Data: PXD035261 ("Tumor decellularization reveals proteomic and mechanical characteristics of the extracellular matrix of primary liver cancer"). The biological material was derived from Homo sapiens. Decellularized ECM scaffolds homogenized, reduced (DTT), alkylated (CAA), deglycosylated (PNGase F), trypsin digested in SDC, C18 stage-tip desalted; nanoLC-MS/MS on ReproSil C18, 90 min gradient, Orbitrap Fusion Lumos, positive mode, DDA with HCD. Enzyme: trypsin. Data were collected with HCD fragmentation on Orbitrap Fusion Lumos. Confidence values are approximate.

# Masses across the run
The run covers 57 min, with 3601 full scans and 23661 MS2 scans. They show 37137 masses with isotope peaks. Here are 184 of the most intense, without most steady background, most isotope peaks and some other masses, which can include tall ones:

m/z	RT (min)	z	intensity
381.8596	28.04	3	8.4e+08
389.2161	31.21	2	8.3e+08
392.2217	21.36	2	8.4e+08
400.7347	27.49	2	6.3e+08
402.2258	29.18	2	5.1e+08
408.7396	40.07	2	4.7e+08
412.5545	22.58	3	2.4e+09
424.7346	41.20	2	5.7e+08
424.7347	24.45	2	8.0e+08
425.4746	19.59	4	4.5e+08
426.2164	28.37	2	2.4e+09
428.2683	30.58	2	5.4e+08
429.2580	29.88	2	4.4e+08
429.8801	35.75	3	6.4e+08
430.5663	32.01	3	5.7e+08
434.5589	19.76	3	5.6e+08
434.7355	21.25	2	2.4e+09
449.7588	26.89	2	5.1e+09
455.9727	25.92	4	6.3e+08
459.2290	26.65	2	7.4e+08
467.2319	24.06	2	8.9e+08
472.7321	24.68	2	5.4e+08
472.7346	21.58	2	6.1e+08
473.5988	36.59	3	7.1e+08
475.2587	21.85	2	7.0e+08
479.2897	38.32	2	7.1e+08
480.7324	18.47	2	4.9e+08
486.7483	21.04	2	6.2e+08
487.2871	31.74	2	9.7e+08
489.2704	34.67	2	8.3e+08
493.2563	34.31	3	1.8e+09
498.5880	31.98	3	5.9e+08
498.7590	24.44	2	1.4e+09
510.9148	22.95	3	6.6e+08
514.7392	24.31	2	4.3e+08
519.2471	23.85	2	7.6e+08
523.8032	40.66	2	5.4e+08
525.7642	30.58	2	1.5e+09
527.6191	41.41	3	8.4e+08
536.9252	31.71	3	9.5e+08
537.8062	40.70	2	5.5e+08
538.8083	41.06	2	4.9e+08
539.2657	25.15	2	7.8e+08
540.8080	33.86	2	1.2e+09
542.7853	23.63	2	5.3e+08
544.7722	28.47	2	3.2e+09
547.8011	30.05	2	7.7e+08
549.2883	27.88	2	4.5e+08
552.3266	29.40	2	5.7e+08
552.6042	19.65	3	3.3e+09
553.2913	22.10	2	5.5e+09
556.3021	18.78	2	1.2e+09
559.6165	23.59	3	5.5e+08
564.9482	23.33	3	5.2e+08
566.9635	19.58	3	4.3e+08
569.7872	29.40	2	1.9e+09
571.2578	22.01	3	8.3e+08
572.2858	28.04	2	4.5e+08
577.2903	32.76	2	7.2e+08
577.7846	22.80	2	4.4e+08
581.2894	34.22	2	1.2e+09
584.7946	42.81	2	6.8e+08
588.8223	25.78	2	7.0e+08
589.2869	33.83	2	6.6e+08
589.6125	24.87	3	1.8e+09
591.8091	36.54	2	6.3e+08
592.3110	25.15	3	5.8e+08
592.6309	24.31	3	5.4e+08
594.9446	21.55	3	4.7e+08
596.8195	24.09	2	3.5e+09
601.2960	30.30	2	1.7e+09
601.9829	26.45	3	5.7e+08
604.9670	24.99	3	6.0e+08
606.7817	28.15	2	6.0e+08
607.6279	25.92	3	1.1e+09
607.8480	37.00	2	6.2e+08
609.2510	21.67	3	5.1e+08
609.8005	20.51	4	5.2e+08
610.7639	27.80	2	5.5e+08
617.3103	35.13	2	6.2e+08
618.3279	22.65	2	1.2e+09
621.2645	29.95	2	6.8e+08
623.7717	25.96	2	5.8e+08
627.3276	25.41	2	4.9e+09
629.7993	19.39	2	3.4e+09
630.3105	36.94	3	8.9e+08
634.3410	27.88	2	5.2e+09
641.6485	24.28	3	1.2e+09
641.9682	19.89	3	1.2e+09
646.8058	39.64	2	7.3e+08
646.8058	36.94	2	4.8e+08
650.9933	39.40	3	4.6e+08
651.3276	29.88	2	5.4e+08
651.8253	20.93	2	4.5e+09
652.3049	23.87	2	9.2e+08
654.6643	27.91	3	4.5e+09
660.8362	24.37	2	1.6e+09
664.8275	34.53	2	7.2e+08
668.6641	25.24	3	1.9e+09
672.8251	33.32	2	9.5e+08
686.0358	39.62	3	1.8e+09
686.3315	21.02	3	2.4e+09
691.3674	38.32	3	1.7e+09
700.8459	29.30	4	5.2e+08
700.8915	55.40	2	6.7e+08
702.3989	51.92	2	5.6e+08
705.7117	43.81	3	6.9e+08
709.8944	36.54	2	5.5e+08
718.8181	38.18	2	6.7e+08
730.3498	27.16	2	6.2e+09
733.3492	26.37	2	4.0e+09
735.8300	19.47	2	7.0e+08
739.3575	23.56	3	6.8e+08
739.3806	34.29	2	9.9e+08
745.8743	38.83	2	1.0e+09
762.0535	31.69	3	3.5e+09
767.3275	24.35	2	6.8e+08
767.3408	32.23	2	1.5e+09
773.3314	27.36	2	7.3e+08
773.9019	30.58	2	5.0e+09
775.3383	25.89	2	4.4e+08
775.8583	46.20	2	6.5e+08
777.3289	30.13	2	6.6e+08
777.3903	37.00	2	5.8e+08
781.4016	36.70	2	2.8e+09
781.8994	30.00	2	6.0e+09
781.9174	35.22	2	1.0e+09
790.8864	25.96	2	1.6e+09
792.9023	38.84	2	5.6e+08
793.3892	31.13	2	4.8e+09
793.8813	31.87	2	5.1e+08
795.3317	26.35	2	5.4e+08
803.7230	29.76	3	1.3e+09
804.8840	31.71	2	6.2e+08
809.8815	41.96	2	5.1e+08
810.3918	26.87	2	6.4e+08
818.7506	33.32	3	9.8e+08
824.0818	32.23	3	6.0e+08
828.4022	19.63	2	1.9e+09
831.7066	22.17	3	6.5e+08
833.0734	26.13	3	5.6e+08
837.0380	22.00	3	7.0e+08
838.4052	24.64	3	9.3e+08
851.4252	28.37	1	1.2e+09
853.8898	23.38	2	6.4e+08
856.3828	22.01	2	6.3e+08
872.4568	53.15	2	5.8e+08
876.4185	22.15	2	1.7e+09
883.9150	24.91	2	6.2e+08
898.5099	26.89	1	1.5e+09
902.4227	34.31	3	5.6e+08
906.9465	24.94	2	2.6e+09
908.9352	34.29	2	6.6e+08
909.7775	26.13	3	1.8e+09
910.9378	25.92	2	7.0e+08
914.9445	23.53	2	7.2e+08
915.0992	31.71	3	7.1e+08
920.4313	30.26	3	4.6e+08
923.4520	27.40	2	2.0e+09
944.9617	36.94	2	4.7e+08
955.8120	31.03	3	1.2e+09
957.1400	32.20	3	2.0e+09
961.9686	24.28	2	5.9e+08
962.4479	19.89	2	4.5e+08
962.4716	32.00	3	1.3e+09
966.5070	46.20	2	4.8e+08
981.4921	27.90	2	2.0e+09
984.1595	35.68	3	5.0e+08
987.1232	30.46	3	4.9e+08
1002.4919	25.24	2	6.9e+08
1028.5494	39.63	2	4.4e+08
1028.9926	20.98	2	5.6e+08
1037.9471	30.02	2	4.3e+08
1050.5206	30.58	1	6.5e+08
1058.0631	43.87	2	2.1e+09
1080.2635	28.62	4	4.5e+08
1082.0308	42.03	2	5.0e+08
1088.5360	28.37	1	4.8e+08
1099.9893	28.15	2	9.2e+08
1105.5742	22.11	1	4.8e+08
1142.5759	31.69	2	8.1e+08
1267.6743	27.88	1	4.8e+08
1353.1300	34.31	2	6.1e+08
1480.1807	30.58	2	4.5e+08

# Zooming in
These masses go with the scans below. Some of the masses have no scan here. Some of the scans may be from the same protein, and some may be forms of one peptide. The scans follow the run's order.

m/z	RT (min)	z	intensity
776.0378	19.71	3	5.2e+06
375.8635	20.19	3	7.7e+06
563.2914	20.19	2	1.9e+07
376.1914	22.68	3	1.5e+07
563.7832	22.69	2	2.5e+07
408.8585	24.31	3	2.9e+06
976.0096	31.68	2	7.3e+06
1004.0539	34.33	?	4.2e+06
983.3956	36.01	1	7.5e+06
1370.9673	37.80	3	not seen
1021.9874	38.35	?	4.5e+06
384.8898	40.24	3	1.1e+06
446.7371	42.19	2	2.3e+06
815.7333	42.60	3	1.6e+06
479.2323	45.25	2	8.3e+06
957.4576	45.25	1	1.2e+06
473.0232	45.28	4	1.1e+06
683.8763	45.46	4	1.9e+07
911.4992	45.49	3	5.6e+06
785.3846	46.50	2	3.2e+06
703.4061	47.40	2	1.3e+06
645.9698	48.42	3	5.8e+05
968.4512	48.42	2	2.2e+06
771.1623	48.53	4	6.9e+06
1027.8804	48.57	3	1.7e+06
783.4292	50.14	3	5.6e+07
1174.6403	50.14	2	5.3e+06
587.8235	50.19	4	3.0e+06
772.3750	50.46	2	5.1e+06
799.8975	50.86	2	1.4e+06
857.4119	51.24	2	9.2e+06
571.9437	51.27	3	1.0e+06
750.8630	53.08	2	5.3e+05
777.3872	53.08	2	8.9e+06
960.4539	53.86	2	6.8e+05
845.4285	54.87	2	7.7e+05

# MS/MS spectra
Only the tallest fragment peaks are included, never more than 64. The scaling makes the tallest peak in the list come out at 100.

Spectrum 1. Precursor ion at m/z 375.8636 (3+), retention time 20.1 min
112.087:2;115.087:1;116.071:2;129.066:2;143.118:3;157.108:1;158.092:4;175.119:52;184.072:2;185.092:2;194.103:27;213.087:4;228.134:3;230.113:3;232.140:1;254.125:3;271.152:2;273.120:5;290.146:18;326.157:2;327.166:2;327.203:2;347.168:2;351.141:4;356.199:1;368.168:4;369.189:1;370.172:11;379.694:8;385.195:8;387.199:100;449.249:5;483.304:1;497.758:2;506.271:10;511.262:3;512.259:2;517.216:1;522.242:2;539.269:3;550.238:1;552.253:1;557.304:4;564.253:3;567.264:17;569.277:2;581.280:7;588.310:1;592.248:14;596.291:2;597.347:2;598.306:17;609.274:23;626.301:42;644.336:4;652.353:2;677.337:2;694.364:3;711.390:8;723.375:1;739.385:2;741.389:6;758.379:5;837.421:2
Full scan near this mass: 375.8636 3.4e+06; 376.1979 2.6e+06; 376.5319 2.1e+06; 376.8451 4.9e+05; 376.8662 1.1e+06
Marked peaks: 175.12 (y1); 290.15 (y2); 387.20 (y3); 194.10 (y3 2+); 557.30 (y5); 644.34 (y6); 741.39 (y7); 449.25 (y8 2+); 506.27 (y9 2+); 385.20 (b3); 569.28 (b5); 626.30 (b6); 739.39 (b7); 157.11 (y1-H2O); 158.09 (y1-NH3); 273.12 (y2-NH3); 369.19 (y3-H2O); 370.17 (y3-NH3); 723.38 (y7-H2O); 497.76 (y9-NH3 2+); 368.17 (b3-NH3); 552.25 (b5-NH3); 609.27 (b6-NH3); 598.31 (a6); 711.39 (a7); 185.09 (internal PS); 213.09 (internal PD); 271.15 (internal NR); 112.09 (Imm-R-NH3)
Match: NNRPSGIPDR (confidence 99%)

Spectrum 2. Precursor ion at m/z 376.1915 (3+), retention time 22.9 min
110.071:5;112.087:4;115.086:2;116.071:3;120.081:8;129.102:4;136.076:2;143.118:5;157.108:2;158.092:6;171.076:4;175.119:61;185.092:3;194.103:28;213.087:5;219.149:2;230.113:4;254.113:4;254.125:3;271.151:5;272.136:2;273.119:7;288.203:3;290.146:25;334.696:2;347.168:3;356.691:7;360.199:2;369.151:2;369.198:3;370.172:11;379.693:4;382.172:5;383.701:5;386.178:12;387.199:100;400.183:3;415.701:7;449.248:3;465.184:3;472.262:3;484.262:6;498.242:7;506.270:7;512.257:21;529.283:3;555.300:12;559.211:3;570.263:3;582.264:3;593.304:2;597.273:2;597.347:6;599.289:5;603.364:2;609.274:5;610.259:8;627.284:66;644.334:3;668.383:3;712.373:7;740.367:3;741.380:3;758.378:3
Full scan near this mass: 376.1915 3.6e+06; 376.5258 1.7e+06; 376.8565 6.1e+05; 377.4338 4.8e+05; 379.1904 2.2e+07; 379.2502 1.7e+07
Relative to scan 1, the neutral mass is about 0.98 Da heavier. Recurring here: that scan's y1, y2, y3, y3 2+, y6, y8 2+ and y9 2+. Shifted by that mass: that scan's b3 to 386.18, b5 to 570.26, b6 to 627.28, b7 to 740.37.
Marked peaks: 175.12 (y1); 290.15 (y2); 387.20 (y3); 194.10 (y3 2+); 644.33 (y6); 449.25 (y8 2+); 506.27 (y9 2+); 386.18 (b3); 570.26 (b5); 627.28 (b6); 740.37 (b7); 157.11 (y1-H2O); 158.09 (y1-NH3); 272.14 (y2-H2O); 273.12 (y2-NH3); 370.17 (y3-NH3); 369.15 (b3-NH3); 609.27 (b6-H2O); 610.26 (b6-NH3); 599.29 (a6); 712.37 (a7); 185.09 (internal PS); 213.09 (internal PD); 271.15 (internal NR); 112.09 (Imm-R-NH3)
Match: N[+0.9840]NRPSGIPDR (confidence 95%)

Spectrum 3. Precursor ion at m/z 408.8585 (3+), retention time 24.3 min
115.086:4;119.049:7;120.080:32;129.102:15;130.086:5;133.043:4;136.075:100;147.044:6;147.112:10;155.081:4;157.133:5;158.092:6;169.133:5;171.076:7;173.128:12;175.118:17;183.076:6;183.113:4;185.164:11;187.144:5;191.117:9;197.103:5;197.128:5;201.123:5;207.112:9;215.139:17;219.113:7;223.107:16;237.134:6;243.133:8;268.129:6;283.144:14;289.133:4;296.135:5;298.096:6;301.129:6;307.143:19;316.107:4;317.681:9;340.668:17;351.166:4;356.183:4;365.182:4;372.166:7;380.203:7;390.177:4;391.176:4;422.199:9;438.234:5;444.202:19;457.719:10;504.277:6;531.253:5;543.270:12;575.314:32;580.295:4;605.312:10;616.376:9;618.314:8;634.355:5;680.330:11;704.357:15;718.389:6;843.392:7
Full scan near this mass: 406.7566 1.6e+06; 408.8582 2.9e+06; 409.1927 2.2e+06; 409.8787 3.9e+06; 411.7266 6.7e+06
Marked peaks: 147.11 (y1); 307.14 (y2); 444.20 (y3); 543.27 (y4); 680.33 (y5); 340.67 (y5 2+); 843.39 (y6); 422.20 (y6 2+); 457.72 (y7 2+); 531.25 (y8 2+); 129.10 (y1-H2O); 130.09 (y1-NH3); 289.13 (y2-H2O); 283.14 (a2); 191.12 (internal FA-CO); 219.11 (internal FA); 237.13 (internal HV); 298.10 (internal HC[+57.0215]); 301.13 (internal YH); 372.17 (internal AYH); 120.08 (Imm-F); 133.04 (Imm-C(cam)); 136.08 (Imm-Y)
Match: YFAYHVHC[+57.0215]K (confidence 99%)

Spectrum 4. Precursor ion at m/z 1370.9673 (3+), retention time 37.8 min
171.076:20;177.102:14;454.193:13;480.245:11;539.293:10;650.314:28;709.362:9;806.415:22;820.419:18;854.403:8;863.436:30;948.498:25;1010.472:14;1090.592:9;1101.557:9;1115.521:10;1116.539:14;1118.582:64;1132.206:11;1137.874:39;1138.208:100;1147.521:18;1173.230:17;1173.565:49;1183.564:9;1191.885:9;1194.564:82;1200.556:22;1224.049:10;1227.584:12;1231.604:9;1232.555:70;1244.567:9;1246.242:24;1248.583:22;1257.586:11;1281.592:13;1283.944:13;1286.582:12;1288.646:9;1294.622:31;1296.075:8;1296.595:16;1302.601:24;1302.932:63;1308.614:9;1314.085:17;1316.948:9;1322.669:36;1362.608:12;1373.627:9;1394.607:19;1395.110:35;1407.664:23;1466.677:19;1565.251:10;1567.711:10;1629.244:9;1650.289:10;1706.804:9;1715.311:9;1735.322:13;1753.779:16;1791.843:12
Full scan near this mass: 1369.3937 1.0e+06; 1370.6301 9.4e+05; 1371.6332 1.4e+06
Marked peaks: -
Match: none found

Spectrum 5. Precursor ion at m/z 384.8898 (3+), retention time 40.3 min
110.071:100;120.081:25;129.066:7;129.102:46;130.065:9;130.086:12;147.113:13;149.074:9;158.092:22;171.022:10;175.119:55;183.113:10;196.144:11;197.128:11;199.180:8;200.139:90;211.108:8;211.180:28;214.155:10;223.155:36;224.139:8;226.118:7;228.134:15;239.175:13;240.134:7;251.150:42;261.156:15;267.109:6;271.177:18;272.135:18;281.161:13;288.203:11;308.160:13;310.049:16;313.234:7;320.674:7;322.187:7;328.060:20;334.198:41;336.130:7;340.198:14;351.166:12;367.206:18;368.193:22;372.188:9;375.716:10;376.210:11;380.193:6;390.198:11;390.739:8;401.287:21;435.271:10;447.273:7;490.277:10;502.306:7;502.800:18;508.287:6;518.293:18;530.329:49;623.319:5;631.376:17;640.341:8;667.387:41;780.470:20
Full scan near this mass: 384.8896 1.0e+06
Marked peaks: 175.12 (y1); 288.20 (y2); 401.29 (y3); 530.33 (y4); 667.39 (y5); 334.20 (y5 2+); 780.47 (y6); 390.74 (y6 2+); 158.09 (y1-NH3); 271.18 (y2-NH3); 502.31 (y8-H2O 2+); 502.80 (y8-NH3 2+); 380.19 (internal LHE); 110.07 (Imm-H)
Match: MQLLHEIIR (confidence 99%)

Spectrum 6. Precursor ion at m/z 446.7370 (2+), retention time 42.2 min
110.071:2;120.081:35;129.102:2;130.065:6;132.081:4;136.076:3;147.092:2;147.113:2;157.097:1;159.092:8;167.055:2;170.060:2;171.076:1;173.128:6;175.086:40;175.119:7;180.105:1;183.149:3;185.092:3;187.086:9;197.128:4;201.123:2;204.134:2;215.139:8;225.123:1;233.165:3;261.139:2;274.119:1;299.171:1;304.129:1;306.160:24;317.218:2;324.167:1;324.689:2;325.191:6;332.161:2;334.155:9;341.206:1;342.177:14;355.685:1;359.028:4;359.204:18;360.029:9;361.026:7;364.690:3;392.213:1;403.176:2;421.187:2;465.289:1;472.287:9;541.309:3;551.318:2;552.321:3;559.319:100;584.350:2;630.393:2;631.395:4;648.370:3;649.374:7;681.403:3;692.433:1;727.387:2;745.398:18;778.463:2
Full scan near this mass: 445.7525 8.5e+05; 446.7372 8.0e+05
Marked peaks: 175.12 (y1); 359.20 (y3); 472.29 (y4); 559.32 (y5); 745.40 (y6); 334.16 (b2); 421.19 (b3); 342.18 (y3-NH3); 541.31 (y5-H2O); 727.39 (y6-H2O); 364.69 (y6-NH3 2+); 403.18 (b3-H2O); 306.16 (a2); 157.10 (internal PS-CO); 173.13 (internal SL-CO); 185.09 (internal PS); 201.12 (internal SL); 274.12 (internal WS); 120.08 (Imm-F); 159.09 (Imm-W)
Match: FWSLPSR (confidence 99%)

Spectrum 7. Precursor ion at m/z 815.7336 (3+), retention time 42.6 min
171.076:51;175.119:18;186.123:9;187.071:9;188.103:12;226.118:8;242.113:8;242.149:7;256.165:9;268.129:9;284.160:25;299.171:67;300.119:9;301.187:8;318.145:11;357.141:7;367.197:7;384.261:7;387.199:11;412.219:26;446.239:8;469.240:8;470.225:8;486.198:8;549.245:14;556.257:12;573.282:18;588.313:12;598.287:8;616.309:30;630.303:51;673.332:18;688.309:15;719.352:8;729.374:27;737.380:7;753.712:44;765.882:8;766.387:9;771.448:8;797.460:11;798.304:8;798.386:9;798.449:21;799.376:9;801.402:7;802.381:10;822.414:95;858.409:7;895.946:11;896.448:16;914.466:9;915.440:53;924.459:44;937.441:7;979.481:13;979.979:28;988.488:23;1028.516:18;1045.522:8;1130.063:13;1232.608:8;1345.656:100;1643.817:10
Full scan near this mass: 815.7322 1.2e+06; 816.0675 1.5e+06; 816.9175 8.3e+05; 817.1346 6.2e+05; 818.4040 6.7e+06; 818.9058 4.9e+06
Marked peaks: 175.12 (y1); 573.28 (y5); 630.30 (y6); 729.37 (y7); 858.41 (y8); 915.44 (y9); 1028.52 (y10); 1232.61 (y12); 1345.66 (y13); 673.33 (y13 2+); 737.38 (y14 2+); 1643.82 (y16); 822.41 (y16 2+); 895.95 (y17 2+); 924.46 (y18 2+); 988.49 (y19 2+); 1130.06 (y22 2+); 753.71 (y22 3+); 187.07 (b2); 300.12 (b3); 357.14 (b4); 470.23 (b5); 598.29 (b6); 802.38 (b8); 765.88 (b15 2+); 556.26 (y5-NH3); 979.48 (y19-H2O 2+); 979.98 (y19-NH3 2+); 171.08 (internal P[+15.9949]G); 186.12 (internal GK); 242.15 (internal LQ); 268.13 (internal GPP[+15.9949]); 284.16 (internal P[+15.9949]GL); 299.17 (internal GLQ); 318.15 (internal GFP[+15.9949]); 367.20 (internal VGPP[+15.9949]); 412.22 (internal P[+15.9949]GLQ); 446.24 (internal LQGF); 469.24 (internal P[+15.9949]GLQG); 616.31 (internal P[+15.9949]GLQGF); 766.39 (b15 2+ M+1); 896.45 (y17 2+ M+1)
Match: GEP[+15.9949]GLQGFP[+15.9949]GKP[+15.9949]GFLGEVGPP[+15.9949]GMR (confidence 65%); else GEP[+15.9949]GLQGFP[+15.9949]GKP[+15.9949]GFLGEVGPPGM[+15.9949]R (confidence 5%)
The fragments leave the site open.

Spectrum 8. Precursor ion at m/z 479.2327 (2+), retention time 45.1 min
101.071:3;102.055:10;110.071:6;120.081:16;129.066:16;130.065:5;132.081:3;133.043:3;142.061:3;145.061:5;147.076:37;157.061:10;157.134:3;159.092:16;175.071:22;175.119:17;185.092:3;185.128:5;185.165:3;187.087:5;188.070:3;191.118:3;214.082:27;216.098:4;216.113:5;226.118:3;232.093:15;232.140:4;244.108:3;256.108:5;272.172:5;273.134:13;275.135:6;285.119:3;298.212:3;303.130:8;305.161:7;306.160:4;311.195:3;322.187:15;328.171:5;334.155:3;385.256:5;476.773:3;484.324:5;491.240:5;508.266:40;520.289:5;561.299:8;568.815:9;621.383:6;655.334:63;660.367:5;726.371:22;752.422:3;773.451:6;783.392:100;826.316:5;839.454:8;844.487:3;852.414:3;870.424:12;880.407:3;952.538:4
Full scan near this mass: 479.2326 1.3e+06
Marked peaks: 175.12 (y1); 322.19 (y2); 508.27 (y3); 655.33 (y4); 328.17 (y4 2+); 726.37 (y5); 783.39 (y6); 870.42 (y7); 175.07 (b2); 232.09 (b3); 303.13 (b4); 305.16 (y2-NH3); 491.24 (y3-NH3); 852.41 (y7-H2O); 157.06 (b2-H2O); 214.08 (b3-H2O); 285.12 (b4-H2O); 147.08 (a2); 275.14 (a4); 101.07 (internal GA-CO); 129.07 (internal GA); 145.06 (internal SG); 216.10 (internal SGA); 306.16 (internal FW-CO); 334.16 (internal FW); 120.08 (Imm-F); 159.09 (Imm-W)
Match: SSGAFWFR (confidence 99%)

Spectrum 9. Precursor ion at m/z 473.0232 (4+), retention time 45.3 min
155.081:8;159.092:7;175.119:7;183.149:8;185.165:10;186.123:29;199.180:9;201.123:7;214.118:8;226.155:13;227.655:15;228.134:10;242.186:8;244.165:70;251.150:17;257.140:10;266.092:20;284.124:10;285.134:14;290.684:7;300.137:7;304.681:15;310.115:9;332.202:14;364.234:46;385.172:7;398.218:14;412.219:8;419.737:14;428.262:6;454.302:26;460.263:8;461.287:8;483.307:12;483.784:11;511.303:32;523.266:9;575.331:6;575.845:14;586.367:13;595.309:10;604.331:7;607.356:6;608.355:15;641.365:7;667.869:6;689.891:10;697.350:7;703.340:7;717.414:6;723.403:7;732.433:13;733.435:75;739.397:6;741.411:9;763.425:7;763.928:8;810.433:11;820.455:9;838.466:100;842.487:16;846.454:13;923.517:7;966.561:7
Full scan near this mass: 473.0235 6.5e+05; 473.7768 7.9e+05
Marked peaks: 244.17 (y2); 454.30 (y4); 227.66 (y4 2+); 741.41 (y7); 838.47 (y8); 419.74 (y8 2+); 966.56 (y9); 483.78 (y9 2+); 575.85 (y11 2+); 641.37 (y12 2+); 689.89 (y13 2+); 460.26 (y13 3+); 763.43 (y14 2+); 364.23 (b3); 511.30 (b4); 608.36 (b5); 304.68 (b5 2+); 739.40 (b6); 810.43 (b7); 923.52 (b8); 667.87 (b12 2+); 226.16 (y2-H2O); 723.40 (y7-H2O); 820.46 (y8-H2O); 199.18 (a2); 483.31 (a4); 155.08 (internal PG); 242.19 (internal LK); 251.15 (internal LH); 257.14 (internal HF-CO); 284.12 (internal PGE); 285.13 (internal HF); 300.14 (internal PMA); 385.17 (internal PGET); 398.22 (internal LHF); 412.22 (internal KPGE); 595.31 (internal PGETPL); 763.93 (y14 2+ M+1)
Match: LLHFPMALKPGETPLPK (confidence 99%)

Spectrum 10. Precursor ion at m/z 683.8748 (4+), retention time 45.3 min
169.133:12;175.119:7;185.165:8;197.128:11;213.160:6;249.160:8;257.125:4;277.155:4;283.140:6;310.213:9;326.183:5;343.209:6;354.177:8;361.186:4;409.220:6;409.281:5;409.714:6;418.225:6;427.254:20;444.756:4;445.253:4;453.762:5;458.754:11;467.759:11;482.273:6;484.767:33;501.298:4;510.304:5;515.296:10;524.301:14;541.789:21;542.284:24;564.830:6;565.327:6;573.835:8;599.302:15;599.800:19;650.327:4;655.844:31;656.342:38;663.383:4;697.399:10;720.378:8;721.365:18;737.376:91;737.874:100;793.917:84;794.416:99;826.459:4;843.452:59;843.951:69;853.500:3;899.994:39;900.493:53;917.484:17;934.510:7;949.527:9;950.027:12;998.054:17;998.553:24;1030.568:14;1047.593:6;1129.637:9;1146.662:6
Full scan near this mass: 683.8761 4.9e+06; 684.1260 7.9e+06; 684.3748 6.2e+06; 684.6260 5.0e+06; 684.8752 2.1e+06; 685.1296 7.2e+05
Marked peaks: 175.12 (y1); 655.84 (y12 2+); 737.38 (y13 2+); 793.92 (y14 2+); 843.45 (y15 2+); 899.99 (y16 2+); 949.53 (y17 2+); 998.05 (y18 2+); 257.13 (b2); 482.27 (b4); 418.23 (b8 2+); 934.51 (b9); 467.76 (b9 2+); 1047.59 (b10); 524.30 (b10 2+); 1146.66 (b11); 573.84 (b11 2+); 650.33 (b6-NH3); 720.38 (b7-H2O); 721.37 (b7-NH3); 361.19 (b7-NH3 2+); 409.22 (b8-H2O 2+); 409.71 (b8-NH3 2+); 917.48 (b9-NH3); 458.75 (b9-H2O 2+); 1030.57 (b10-NH3); 515.30 (b10-H2O 2+); 1129.64 (b11-NH3); 564.83 (b11-H2O 2+); 565.33 (b11-NH3 2+); 169.13 (internal PV-CO); 185.17 (internal VL-CO); 197.13 (internal PV); 213.16 (internal VL); 249.16 (internal IY-CO); 277.16 (internal IY); 283.14 (internal PGQ); 310.21 (internal PVL); 354.18 (internal PGQA); 409.28 (internal PVLV); 656.34 (y12 2+ M+1); 737.87 (y13 2+ M+1); 794.42 (y14 2+ M+1); 843.95 (y15 2+ M+1); 900.49 (y16 2+ M+1); 950.03 (y17 2+ M+1); 998.55 (y18 2+ M+1)
Match: QQKPGQAPVLVIYGKNNRPSGIPDR (confidence 90%)

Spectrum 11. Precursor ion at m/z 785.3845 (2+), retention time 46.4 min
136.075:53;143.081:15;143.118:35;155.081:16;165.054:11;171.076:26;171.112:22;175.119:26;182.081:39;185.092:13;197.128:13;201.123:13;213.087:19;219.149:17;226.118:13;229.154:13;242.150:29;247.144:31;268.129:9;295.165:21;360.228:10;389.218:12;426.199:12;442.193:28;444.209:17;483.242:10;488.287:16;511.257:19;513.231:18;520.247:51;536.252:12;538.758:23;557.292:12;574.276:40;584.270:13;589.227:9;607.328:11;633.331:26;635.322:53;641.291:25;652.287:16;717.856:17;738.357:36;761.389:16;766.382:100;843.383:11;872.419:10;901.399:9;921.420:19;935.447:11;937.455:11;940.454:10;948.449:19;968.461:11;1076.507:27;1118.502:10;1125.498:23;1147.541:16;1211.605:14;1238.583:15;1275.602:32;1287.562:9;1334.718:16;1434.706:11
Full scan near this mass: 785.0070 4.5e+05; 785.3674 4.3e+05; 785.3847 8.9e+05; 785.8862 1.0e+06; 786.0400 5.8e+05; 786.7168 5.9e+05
Marked peaks: 182.08 (y1); 295.17 (y2); 935.45 (y9); 247.14 (b2); 360.23 (b3); 488.29 (b4); 635.32 (b5); 948.45 (b8); 1076.51 (b9); 1147.54 (b10); 1275.60 (b12); 1211.61 (b12-CH4SO); 219.15 (a2); 607.33 (a5); 242.15 (internal AGL); 389.22 (internal FLQ); 442.19 (internal PSEQ); 513.23 (internal PSEQA); 536.25 (internal FLQM[+15.9949]); 584.27 (internal PSEQAA); 136.08 (Imm-Y)
Match: VFLQM[+15.9949]PSEQAAGLY (confidence 99%)

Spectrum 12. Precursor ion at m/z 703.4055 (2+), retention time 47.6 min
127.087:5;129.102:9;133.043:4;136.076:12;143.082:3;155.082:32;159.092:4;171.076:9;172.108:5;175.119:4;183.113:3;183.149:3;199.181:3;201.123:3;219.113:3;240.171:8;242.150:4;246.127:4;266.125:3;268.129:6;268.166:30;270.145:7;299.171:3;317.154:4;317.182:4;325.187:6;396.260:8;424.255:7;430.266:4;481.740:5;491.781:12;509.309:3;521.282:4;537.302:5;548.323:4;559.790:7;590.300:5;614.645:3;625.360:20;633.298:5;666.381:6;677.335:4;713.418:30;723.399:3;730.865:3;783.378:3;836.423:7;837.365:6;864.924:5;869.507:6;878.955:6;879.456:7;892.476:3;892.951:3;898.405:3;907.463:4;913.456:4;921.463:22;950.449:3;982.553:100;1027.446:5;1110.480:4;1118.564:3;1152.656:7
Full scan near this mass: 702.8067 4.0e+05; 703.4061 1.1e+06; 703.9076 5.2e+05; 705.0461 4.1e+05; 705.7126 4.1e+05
Marked peaks: 317.18 (y3); 430.27 (y4); 713.42 (y7); 869.51 (y9); 982.55 (y10); 491.78 (y10 2+); 548.32 (y11 2+); 1152.66 (y12); 625.36 (y13 2+); 424.26 (b5); 537.30 (b6); 242.15 (y2-H2O); 299.17 (y3-H2O); 666.38 (y14-NH3 2+); 129.10 (a2); 396.26 (a5); 509.31 (a6); 127.09 (internal PG-CO); 143.08 (internal P[+15.9949]G-CO); 155.08 (internal PG); 171.08 (internal P[+15.9949]G); 268.17 (internal PGL); 270.15 (internal P[+15.9949]GV)
Match: GVPGLP[+15.9949]GVP[+15.9949]GLLGP[+15.9949]K (confidence 75%)

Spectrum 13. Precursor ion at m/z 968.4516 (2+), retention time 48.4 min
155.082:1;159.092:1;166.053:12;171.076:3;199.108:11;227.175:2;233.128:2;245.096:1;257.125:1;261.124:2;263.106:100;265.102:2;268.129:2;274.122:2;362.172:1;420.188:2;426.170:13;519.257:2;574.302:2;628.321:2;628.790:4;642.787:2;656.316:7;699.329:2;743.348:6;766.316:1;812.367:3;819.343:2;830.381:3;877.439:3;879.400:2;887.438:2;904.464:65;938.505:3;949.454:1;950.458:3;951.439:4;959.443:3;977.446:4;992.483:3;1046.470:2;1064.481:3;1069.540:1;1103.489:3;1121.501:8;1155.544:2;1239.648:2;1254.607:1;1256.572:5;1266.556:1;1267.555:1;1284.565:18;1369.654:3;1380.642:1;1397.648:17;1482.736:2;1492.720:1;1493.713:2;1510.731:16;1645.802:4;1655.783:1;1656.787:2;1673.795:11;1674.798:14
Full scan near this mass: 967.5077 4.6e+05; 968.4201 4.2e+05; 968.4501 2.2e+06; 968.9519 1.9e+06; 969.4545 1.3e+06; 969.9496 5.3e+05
Marked peaks: 166.05 (y1); 263.11 (y2); 426.17 (y3); 257.13 (b3); 420.19 (b4); 519.26 (b5); 656.32 (b6); 743.35 (b7); 830.38 (b8); 977.45 (b9); 1064.48 (b10); 1121.50 (b11); 1284.57 (b12); 642.79 (b12 2+); 1397.65 (b13); 699.33 (b13 2+); 1510.73 (b14); 1673.80 (b15); 199.11 (y2-CH4SO); 245.10 (y2-H2O); 362.17 (y3-CH4SO); 812.37 (b8-H2O); 1046.47 (b10-H2O); 1103.49 (b11-H2O); 1266.56 (b12-H2O); 1492.72 (b14-H2O); 1493.71 (b14-NH3); 1655.78 (b15-H2O); 628.32 (a6); 949.45 (a9); 1256.57 (a12); 1369.65 (a13); 1482.74 (a14); 1645.80 (a15); 227.18 (internal LL); 233.13 (internal YP-CO); 261.12 (internal YP); 1267.56 (b12-H2O M+1); 1656.79 (b15-H2O M+1); 1674.80 (b15 M+1)
Match: AGQYVHSSFSGYLLYPM[+15.9949] (confidence 90%); else AGQYVHSSFSGYLLYP[+15.9949]M (confidence 5%)
The fragments leave the site open.

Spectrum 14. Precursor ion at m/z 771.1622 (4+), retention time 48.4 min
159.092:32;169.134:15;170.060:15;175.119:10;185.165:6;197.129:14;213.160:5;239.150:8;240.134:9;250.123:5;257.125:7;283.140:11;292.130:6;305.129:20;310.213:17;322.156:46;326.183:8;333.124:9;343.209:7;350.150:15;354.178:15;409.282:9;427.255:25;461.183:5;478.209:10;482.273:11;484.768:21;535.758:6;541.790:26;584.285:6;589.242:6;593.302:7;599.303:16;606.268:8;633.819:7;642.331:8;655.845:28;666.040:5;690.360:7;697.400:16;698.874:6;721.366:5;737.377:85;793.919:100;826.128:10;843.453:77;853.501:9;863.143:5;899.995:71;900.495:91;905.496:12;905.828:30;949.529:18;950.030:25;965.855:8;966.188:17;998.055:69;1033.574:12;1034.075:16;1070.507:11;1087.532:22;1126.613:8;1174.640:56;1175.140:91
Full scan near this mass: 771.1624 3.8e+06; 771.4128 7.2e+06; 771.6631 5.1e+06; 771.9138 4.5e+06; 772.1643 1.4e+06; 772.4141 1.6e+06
Compared with scan 10, this peptide measures about 349.15 Da heavier. Shared peaks include scan 10's y1, y12 2+, y13 2+, y14 2+, y15 2+, y16 2+, y17 2+ and y18 2+. Moved by the same mass, divided by the ion's charge: that scan's b2 to 606.27 (b4 here), b9 2+ to 642.33 (b11 2+ here), b10 2+ to 698.87 (b12 2+ here).
Marked peaks: 175.12 (y1); 655.85 (y12 2+); 737.38 (y13 2+); 793.92 (y14 2+); 843.45 (y15 2+); 900.00 (y16 2+); 949.53 (y17 2+); 998.06 (y18 2+); 1033.57 (y19 2+); 1174.64 (y22 2+); 826.13 (y23 3+); 965.86 (y26 3+); 350.15 (b2); 478.21 (b3); 606.27 (b4); 1087.53 (b9); 642.33 (b11 2+); 698.87 (b12 2+); 482.27 (y4-H2O); 461.18 (b3-NH3); 589.24 (b4-NH3); 1070.51 (b9-NH3); 535.76 (b9-NH3 2+); 584.29 (b10-NH3 2+); 633.82 (b11-NH3 2+); 690.36 (b12-NH3 2+); 322.16 (a2); 169.13 (internal PV-CO); 185.17 (internal VL-CO); 197.13 (internal PV); 213.16 (internal VL); 257.13 (internal QQ); 283.14 (internal PGQ); 292.13 (internal YQ); 310.21 (internal PVL); 354.18 (internal PGQA); 409.28 (internal PVLV); 159.09 (Imm-W); 900.50 (y16 2+ M+1); 950.03 (y17 2+ M+1); 966.19 (y26 3+ M+1); 1034.08 (y19 2+ M+1); 1175.14 (y22 2+ M+1)
Match: WYQQKPGQAPVLVIYGKNNRPSGIPDR (confidence 99%)

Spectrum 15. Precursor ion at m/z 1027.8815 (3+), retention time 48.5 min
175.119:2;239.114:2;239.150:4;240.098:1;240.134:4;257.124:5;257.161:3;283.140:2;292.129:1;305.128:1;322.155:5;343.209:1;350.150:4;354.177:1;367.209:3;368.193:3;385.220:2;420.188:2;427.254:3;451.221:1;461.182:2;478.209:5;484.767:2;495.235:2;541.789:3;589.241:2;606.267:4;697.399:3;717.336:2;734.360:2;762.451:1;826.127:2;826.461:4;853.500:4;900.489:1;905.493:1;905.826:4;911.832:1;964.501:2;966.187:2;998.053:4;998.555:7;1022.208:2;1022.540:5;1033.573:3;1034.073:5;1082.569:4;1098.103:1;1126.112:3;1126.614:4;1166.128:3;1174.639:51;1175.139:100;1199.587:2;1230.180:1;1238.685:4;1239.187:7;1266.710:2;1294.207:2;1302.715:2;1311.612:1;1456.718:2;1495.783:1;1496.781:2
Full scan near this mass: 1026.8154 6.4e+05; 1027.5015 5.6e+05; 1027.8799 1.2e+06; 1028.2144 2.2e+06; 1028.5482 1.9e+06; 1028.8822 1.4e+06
Same neutral mass as scan 14, in a different charge state and at about the same time. Recurring here: that scan's b2, b3, b4, y1, y18 2+, y19 2+ and y22 2+.
Marked peaks: 175.12 (y1); 998.05 (y18 2+); 1033.57 (y19 2+); 1126.11 (y21 2+); 1174.64 (y22 2+); 1238.69 (y23 2+); 1302.72 (y24 2+); 350.15 (b2); 478.21 (b3); 606.27 (b4); 734.36 (b5); 1495.78 (b13); 1456.72 (y13-NH3); 1166.13 (y22-NH3 2+); 1230.18 (y23-NH3 2+); 1294.21 (y24-NH3 2+); 461.18 (b3-NH3); 589.24 (b4-NH3); 717.34 (b5-NH3); 322.16 (a2); 1022.21 (p-NH3 3+); 257.12 (internal GQA); 283.14 (internal PGQ); 354.18 (internal PGQA); 385.22 (internal QQK); 420.19 (internal YQQ); 998.56 (y18 2+ M+1); 1022.54 (p-NH3 3+ M+1); 1034.07 (y19 2+ M+1); 1126.61 (y21 2+ M+1); 1175.14 (y22 2+ M+1); 1239.19 (y23 2+ M+1); 1496.78 (b13 M+1)
Match: WYQQKPGQAPVLVIYGKNNRPSGIPDR (confidence 90%)

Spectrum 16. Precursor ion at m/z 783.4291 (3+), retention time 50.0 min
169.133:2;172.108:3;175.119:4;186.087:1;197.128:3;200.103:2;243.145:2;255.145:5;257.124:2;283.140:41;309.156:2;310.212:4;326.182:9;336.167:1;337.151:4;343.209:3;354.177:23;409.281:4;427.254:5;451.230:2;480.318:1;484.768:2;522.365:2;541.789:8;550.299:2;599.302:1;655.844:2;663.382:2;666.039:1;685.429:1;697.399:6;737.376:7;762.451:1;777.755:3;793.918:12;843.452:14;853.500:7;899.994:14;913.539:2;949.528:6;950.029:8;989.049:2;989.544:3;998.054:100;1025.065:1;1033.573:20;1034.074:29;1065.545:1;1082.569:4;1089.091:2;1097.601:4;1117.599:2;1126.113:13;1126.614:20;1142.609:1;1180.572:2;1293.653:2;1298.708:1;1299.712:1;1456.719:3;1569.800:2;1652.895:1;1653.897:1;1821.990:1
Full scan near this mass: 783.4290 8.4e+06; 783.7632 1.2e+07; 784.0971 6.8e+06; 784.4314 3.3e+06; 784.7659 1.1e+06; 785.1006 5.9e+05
Against scan 10, the neutral mass is about 384.20 Da lighter. Recurring here: that scan's y1, y12 2+, y13 2+, y14 2+, y15 2+, y16 2+, y17 2+ and y18 2+. Shifted by that mass: that scan's b9 to 550.30 (b6 here), b10 to 663.38 (b7 here), b11 to 762.45 (b8 here).
Marked peaks: 175.12 (y1); 655.84 (y12 2+); 737.38 (y13 2+); 793.92 (y14 2+); 843.45 (y15 2+); 899.99 (y16 2+); 949.53 (y17 2+); 998.05 (y18 2+); 1033.57 (y19 2+); 1097.60 (y20 2+); 1126.11 (y21 2+); 283.14 (b3); 354.18 (b4); 451.23 (b5); 550.30 (b6); 663.38 (b7); 762.45 (b8); 1293.65 (y12-NH3); 1456.72 (y13-NH3); 1569.80 (y14-NH3); 989.05 (y18-H2O 2+); 989.54 (y18-NH3 2+); 1025.07 (y19-NH3 2+); 1089.09 (y20-NH3 2+); 1117.60 (y21-NH3 2+); 336.17 (b4-H2O); 337.15 (b4-NH3); 255.15 (a3); 326.18 (a4); 777.76 (p-NH3 3+); 169.13 (internal PV-CO); 172.11 (internal QA-CO); 186.09 (internal GQ); 197.13 (internal PV); 200.10 (internal QA); 243.15 (internal KN); 257.12 (internal GQA); 310.21 (internal PVL); 409.28 (internal PVLV); 522.37 (internal PVLVI); 685.43 (internal PVLVIY); 950.03 (y17 2+ M+1); 1034.07 (y19 2+ M+1); 1126.61 (y21 2+ M+1)
Match: PGQAPVLVIYGKNNRPSGIPDR (confidence 99%)

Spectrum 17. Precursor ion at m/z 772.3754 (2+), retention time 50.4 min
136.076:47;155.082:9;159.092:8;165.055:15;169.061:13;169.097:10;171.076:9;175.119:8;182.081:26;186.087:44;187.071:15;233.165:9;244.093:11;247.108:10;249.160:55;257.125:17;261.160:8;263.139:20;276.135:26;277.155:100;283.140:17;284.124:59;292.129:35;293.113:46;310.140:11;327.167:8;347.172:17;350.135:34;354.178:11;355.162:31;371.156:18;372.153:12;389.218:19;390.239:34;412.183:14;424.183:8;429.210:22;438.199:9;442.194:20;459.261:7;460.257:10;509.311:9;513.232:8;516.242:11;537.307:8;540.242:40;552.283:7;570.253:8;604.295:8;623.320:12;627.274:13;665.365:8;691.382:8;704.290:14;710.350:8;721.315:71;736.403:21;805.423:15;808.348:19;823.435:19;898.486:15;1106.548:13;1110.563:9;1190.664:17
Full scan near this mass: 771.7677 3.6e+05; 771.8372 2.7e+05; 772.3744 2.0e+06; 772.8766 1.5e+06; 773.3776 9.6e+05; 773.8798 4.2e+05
Marked peaks: 182.08 (y1); 310.14 (y2); 438.20 (y4); 721.32 (y7); 808.35 (y8); 277.16 (b2); 390.24 (b3); 537.31 (b4); 665.37 (b5); 736.40 (b6); 823.44 (b7); 1106.55 (b10); 292.13 (y2-H2O); 293.11 (y2-NH3); 350.14 (y3-NH3); 704.29 (y7-NH3); 805.42 (b7-H2O); 249.16 (a2); 509.31 (a4); 169.10 (internal PA); 186.09 (internal GQ); 187.07 (internal AD); 233.17 (internal IF-CO); 244.09 (internal DAG); 257.13 (internal AGQ); 261.16 (internal IF); 276.14 (internal FQ); 284.12 (internal PAD); 327.17 (internal ASPA); 347.17 (internal FQA); 355.16 (internal PADA); 371.16 (internal SPAD); 372.15 (internal DAGQ); 389.22 (internal IFQ); 412.18 (internal PADAG); 460.26 (internal IFQA); 540.24 (internal PADAGQ); 552.28 (internal YIFQ); 136.08 (Imm-Y)
Match: LYIFQASPADAGQY (confidence 99%)

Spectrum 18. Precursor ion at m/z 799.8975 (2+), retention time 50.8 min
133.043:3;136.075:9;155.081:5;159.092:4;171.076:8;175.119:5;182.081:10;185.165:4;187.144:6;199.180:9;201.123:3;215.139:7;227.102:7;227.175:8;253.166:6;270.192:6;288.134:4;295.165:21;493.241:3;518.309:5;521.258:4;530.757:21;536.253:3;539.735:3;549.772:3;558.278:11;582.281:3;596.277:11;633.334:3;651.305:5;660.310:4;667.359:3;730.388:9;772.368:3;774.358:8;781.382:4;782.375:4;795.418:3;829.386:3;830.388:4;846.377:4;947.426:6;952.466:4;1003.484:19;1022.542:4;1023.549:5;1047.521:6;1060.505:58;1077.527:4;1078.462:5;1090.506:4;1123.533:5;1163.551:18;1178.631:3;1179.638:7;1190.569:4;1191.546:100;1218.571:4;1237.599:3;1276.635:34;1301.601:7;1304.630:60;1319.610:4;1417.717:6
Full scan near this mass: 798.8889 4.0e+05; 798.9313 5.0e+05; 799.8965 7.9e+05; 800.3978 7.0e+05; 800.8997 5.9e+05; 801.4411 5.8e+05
Marked peaks: 182.08 (y1); 295.17 (y2); 782.38 (y7); 1237.60 (y11); 215.14 (b2); 518.31 (b4); 730.39 (b6); 1003.48 (b9); 1060.51 (b10); 530.76 (b10 2+); 1191.55 (b11); 596.28 (b11 2+); 1304.63 (b12); 1417.72 (b13); 493.24 (b9-H2O 2+); 187.14 (a2); 1163.55 (a11); 1276.64 (a12); 199.18 (internal LL-CO); 227.18 (internal LL); 136.08 (Imm-Y)
Match: ITFRPDSADGMLLY (confidence 99%)

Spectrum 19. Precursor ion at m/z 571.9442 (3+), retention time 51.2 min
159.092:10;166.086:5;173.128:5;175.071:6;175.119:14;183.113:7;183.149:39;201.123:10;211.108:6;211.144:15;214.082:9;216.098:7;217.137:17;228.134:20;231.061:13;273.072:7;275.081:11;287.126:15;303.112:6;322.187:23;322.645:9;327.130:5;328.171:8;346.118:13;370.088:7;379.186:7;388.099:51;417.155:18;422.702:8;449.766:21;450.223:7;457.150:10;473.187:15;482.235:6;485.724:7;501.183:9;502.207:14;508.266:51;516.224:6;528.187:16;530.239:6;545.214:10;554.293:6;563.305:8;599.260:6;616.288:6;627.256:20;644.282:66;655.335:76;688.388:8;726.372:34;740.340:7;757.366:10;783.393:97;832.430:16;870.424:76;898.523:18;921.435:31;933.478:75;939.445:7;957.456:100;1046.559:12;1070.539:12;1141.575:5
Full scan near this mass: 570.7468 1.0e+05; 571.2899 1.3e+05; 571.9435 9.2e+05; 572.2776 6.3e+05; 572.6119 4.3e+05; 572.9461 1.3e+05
Compared with scan 8, the neutral mass is about 756.36 Da heavier. The peaks in common include that scan's y1, y2, y3, y4, y4 2+, y5, y6 and y7.
Marked peaks: 175.12 (y1); 322.19 (y2); 508.27 (y3); 655.34 (y4); 328.17 (y4 2+); 726.37 (y5); 783.39 (y6); 870.42 (y7); 957.46 (y8); 1070.54 (y9); 1141.58 (y10); 228.13 (b2); 502.21 (b4); 644.28 (b6); 757.37 (b7); 939.45 (y8-H2O); 211.11 (b2-NH3); 627.26 (b6-NH3); 740.34 (b7-NH3); 616.29 (a6); 173.13 (internal LS-CO); 175.07 (internal SS); 183.11 (internal LS-H2O); 201.12 (internal LS); 216.10 (internal SGA); 275.08 (internal NC[+57.0215]); 303.11 (internal C[+57.0215]AA); 346.12 (internal NC[+57.0215]A); 417.16 (internal NC[+57.0215]AA); 159.09 (Imm-W)
Match: VQNC[+57.0215]AALSSGAFWFR (confidence 99%)

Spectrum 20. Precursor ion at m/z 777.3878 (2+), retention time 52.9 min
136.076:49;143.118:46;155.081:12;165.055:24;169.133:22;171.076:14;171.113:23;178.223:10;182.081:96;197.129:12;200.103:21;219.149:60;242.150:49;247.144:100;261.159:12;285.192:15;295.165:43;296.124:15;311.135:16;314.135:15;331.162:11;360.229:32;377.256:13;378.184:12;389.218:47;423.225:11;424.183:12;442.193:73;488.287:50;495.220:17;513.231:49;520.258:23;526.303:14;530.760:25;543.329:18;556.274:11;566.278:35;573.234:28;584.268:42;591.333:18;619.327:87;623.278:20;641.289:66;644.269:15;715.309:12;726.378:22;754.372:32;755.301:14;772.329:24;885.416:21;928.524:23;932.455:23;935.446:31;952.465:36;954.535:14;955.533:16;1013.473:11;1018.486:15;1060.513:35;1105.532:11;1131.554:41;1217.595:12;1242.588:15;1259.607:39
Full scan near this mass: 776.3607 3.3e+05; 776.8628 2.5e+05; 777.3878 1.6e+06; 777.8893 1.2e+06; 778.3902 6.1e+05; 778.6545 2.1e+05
Compared with scan 11, the neutral mass is about 15.99 Da lighter. Shared peaks include scan 11's b2, b3, b4, y1, y2 and y9. Moved by the same mass: that scan's b5 to 619.33, b8 to 932.46, b9 to 1060.51, b10 to 1131.55, b12 to 1259.61.
Marked peaks: 182.08 (y1); 295.17 (y2); 423.23 (y4); 935.45 (y9); 247.14 (b2); 360.23 (b3); 488.29 (b4); 619.33 (b5); 932.46 (b8); 1060.51 (b9); 1131.55 (b10); 1259.61 (b12); 1242.59 (b12-NH3); 219.15 (a2); 591.33 (a5); 200.10 (internal AAG); 242.15 (internal AGL); 296.12 (internal PSE-H2O); 314.14 (internal PSE); 389.22 (internal FLQ); 442.19 (internal PSEQ); 513.23 (internal PSEQA); 520.26 (internal FLQM); 584.27 (internal PSEQAA); 136.08 (Imm-Y)
Match: VFLQMPSEQAAGLY (confidence 99%)

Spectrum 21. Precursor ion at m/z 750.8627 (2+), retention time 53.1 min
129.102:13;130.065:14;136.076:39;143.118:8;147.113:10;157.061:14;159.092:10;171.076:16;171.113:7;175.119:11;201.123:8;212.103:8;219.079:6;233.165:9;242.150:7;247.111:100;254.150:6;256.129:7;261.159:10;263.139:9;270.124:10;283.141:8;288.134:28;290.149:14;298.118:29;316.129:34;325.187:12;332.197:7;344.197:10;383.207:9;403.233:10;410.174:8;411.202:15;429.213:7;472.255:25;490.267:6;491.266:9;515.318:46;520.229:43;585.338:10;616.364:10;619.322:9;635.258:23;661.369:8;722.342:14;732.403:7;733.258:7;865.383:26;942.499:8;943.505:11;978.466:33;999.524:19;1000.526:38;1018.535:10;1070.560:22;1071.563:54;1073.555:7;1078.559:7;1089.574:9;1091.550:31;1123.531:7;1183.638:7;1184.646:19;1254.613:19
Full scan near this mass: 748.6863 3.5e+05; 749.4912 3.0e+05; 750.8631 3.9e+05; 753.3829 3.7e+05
Marked peaks: 247.11 (y2); 410.17 (y3); 411.20 (b4); 865.38 (b8); 978.47 (b9); 1091.55 (b10); 1254.61 (b11); 136.08 (Imm-Y)
Match: VHSSFSGYLLYPM (confidence 80%)

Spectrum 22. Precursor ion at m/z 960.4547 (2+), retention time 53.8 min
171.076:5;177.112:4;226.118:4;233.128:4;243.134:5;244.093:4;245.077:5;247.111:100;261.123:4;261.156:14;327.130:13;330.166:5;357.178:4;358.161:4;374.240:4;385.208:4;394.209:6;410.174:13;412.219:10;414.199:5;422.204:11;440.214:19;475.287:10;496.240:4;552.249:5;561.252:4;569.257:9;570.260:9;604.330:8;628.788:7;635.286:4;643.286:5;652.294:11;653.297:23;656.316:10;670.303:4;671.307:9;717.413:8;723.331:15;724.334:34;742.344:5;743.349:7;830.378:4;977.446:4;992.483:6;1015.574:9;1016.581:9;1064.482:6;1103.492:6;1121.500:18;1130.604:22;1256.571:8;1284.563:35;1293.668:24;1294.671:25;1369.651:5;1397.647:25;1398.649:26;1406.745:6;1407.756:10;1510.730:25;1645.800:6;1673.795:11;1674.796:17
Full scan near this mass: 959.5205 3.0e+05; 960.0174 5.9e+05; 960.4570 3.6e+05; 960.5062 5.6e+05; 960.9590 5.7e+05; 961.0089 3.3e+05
Compared with scan 13, the neutral mass is about 15.99 Da lighter. Recurring here: scan 13's b8, b9, b10, b11, b12, b13, b14 and b15. Moved by the same mass: scan 13's y2 to 247.11, y3 to 410.17.
Marked peaks: 247.11 (y2); 410.17 (y3); 656.32 (b6); 743.35 (b7); 830.38 (b8); 977.45 (b9); 1064.48 (b10); 1121.50 (b11); 561.25 (b11 2+); 1284.56 (b12); 1397.65 (b13); 1510.73 (b14); 1673.80 (b15); 1103.49 (b11-H2O); 552.25 (b11-H2O 2+); 1256.57 (a12); 1369.65 (a13); 1645.80 (a15); 1398.65 (b13 M+1); 1674.80 (b15 M+1)
Match: AGQYVHSSFSGYLLYPM (confidence 99%)

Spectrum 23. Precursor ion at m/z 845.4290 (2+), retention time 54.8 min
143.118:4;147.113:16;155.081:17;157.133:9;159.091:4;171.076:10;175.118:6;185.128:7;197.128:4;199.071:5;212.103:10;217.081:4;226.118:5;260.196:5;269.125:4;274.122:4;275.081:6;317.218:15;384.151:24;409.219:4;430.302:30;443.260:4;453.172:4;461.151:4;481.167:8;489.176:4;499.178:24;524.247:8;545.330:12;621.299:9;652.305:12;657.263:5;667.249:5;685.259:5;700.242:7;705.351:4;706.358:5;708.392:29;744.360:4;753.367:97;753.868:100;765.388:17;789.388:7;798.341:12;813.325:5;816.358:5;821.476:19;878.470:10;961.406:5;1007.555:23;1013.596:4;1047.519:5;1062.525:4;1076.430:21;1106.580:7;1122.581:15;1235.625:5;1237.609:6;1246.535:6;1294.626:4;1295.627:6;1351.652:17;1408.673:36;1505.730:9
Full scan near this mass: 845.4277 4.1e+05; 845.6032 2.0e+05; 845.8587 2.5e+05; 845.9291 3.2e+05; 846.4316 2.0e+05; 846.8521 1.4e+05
Marked peaks: 147.11 (y1); 260.20 (y2); 317.22 (y3); 430.30 (y4); 545.33 (y5); 708.39 (y6); 821.48 (y7); 1007.56 (y8); 1122.58 (y9); 1237.61 (y10); 1294.63 (y11); 1351.65 (y12); 1408.67 (y13); 1505.73 (y14); 753.37 (y14 2+); 185.13 (b2); 744.36 (y14-H2O 2+); 157.13 (a2); 155.08 (internal PG); 212.10 (internal PGG); 226.12 (internal APG); 269.13 (internal PGGG); 384.15 (internal PGGGD); 499.18 (internal PGGGDD); 159.09 (Imm-W); 753.87 (y14 2+ M+1); 1295.63 (y11 M+1)
Match: LAPGGGDDWIYDLGIK (confidence 99%)

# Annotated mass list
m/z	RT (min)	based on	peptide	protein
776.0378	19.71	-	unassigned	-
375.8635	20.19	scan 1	NNRPSGIPDR	IGLV3-19
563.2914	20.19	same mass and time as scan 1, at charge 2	NNRPSGIPDR	IGLV3-19
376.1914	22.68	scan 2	N[+0.9840]NRPSGIPDR	IGLV3-19
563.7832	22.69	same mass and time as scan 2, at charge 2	N[+0.9840]NRPSGIPDR	IGLV3-19
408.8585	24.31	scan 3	YFAYHVHC[+57.0215]K	COL8A1
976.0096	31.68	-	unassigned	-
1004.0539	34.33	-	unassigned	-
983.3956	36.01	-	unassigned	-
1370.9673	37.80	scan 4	unassigned	-
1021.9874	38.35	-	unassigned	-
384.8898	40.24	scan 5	MQLLHEIIR	ANGPTL2 (or a close relative)
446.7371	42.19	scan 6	FWSLPSR	HSPG2
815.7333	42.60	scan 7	GEP[+15.9949]GLQGFP[+15.9949]GKP[+15.9949]GFLGEVGPP[+15.9949]GMR (uncertain)	COL8A1, if the peptide is right
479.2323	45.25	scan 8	SSGAFWFR	MFAP4
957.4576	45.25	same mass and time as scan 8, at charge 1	SSGAFWFR	MFAP4
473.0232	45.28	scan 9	LLHFPMALKPGETPLPK	AKR1C4
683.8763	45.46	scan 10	QQKPGQAPVLVIYGKNNRPSGIPDR	IGLV3-19
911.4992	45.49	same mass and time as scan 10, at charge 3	QQKPGQAPVLVIYGKNNRPSGIPDR	IGLV3-19
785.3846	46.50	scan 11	VFLQM[+15.9949]PSEQAAGLY	COL8A1
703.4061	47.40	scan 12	GVPGLP[+15.9949]GVP[+15.9949]GLLGP[+15.9949]K (uncertain)	COL8A1, if the peptide is right
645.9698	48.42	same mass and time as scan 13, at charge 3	AGQYVHSSFSGYLLYPM[+15.9949] (site uncertain)	COL8A1
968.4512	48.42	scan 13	AGQYVHSSFSGYLLYPM[+15.9949] (site uncertain)	COL8A1
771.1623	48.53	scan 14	WYQQKPGQAPVLVIYGKNNRPSGIPDR	IGLV3-19
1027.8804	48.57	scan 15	WYQQKPGQAPVLVIYGKNNRPSGIPDR	IGLV3-19
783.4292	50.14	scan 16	PGQAPVLVIYGKNNRPSGIPDR	IGLV3-19
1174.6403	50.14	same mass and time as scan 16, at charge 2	PGQAPVLVIYGKNNRPSGIPDR	IGLV3-19
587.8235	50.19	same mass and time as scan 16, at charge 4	PGQAPVLVIYGKNNRPSGIPDR	IGLV3-19
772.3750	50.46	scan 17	LYIFQASPADAGQY	HSPG2
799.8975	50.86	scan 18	ITFRPDSADGMLLY	HSPG2
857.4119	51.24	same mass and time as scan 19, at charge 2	VQNC[+57.0215]AALSSGAFWFR	MFAP4
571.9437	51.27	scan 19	VQNC[+57.0215]AALSSGAFWFR	MFAP4
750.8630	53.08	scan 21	VHSSFSGYLLYPM (uncertain)	COL8A1, if the peptide is right
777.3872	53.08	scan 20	VFLQMPSEQAAGLY	COL8A1
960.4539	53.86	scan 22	AGQYVHSSFSGYLLYPM	COL8A1
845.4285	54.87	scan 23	LAPGGGDDWIYDLGIK	CPB2

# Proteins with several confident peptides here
- Scans 1, 2, 10, 14, 15 and 16: 4 peptides of Immunoglobulin lambda variable 3-19 (IGLV3-19, P01714). These scans cover residues 53-79 of its 112 residues.
- Scans 3, 11, 13, 20 and 22: 3 peptides of Collagen alpha-1(VIII) chain (COL8A1, P27658). These scans cover residues 662-670 and 714-744 of its 744 residues. Scans 7, 12 and 21 may belong here too.
- Scans 6, 17 and 18: 3 peptides of Basement membrane-specific heparan sulfate proteoglycan core protein (HSPG2, P98160). These scans cover residues 990-996, 2296-2309 and 3690-3703 of its 4391 residues.
- Scans 8 and 19: 2 peptides of Microfibril-associated glycoprotein 4 (MFAP4, P55083). These scans cover residues 196-210 of its 255 residues.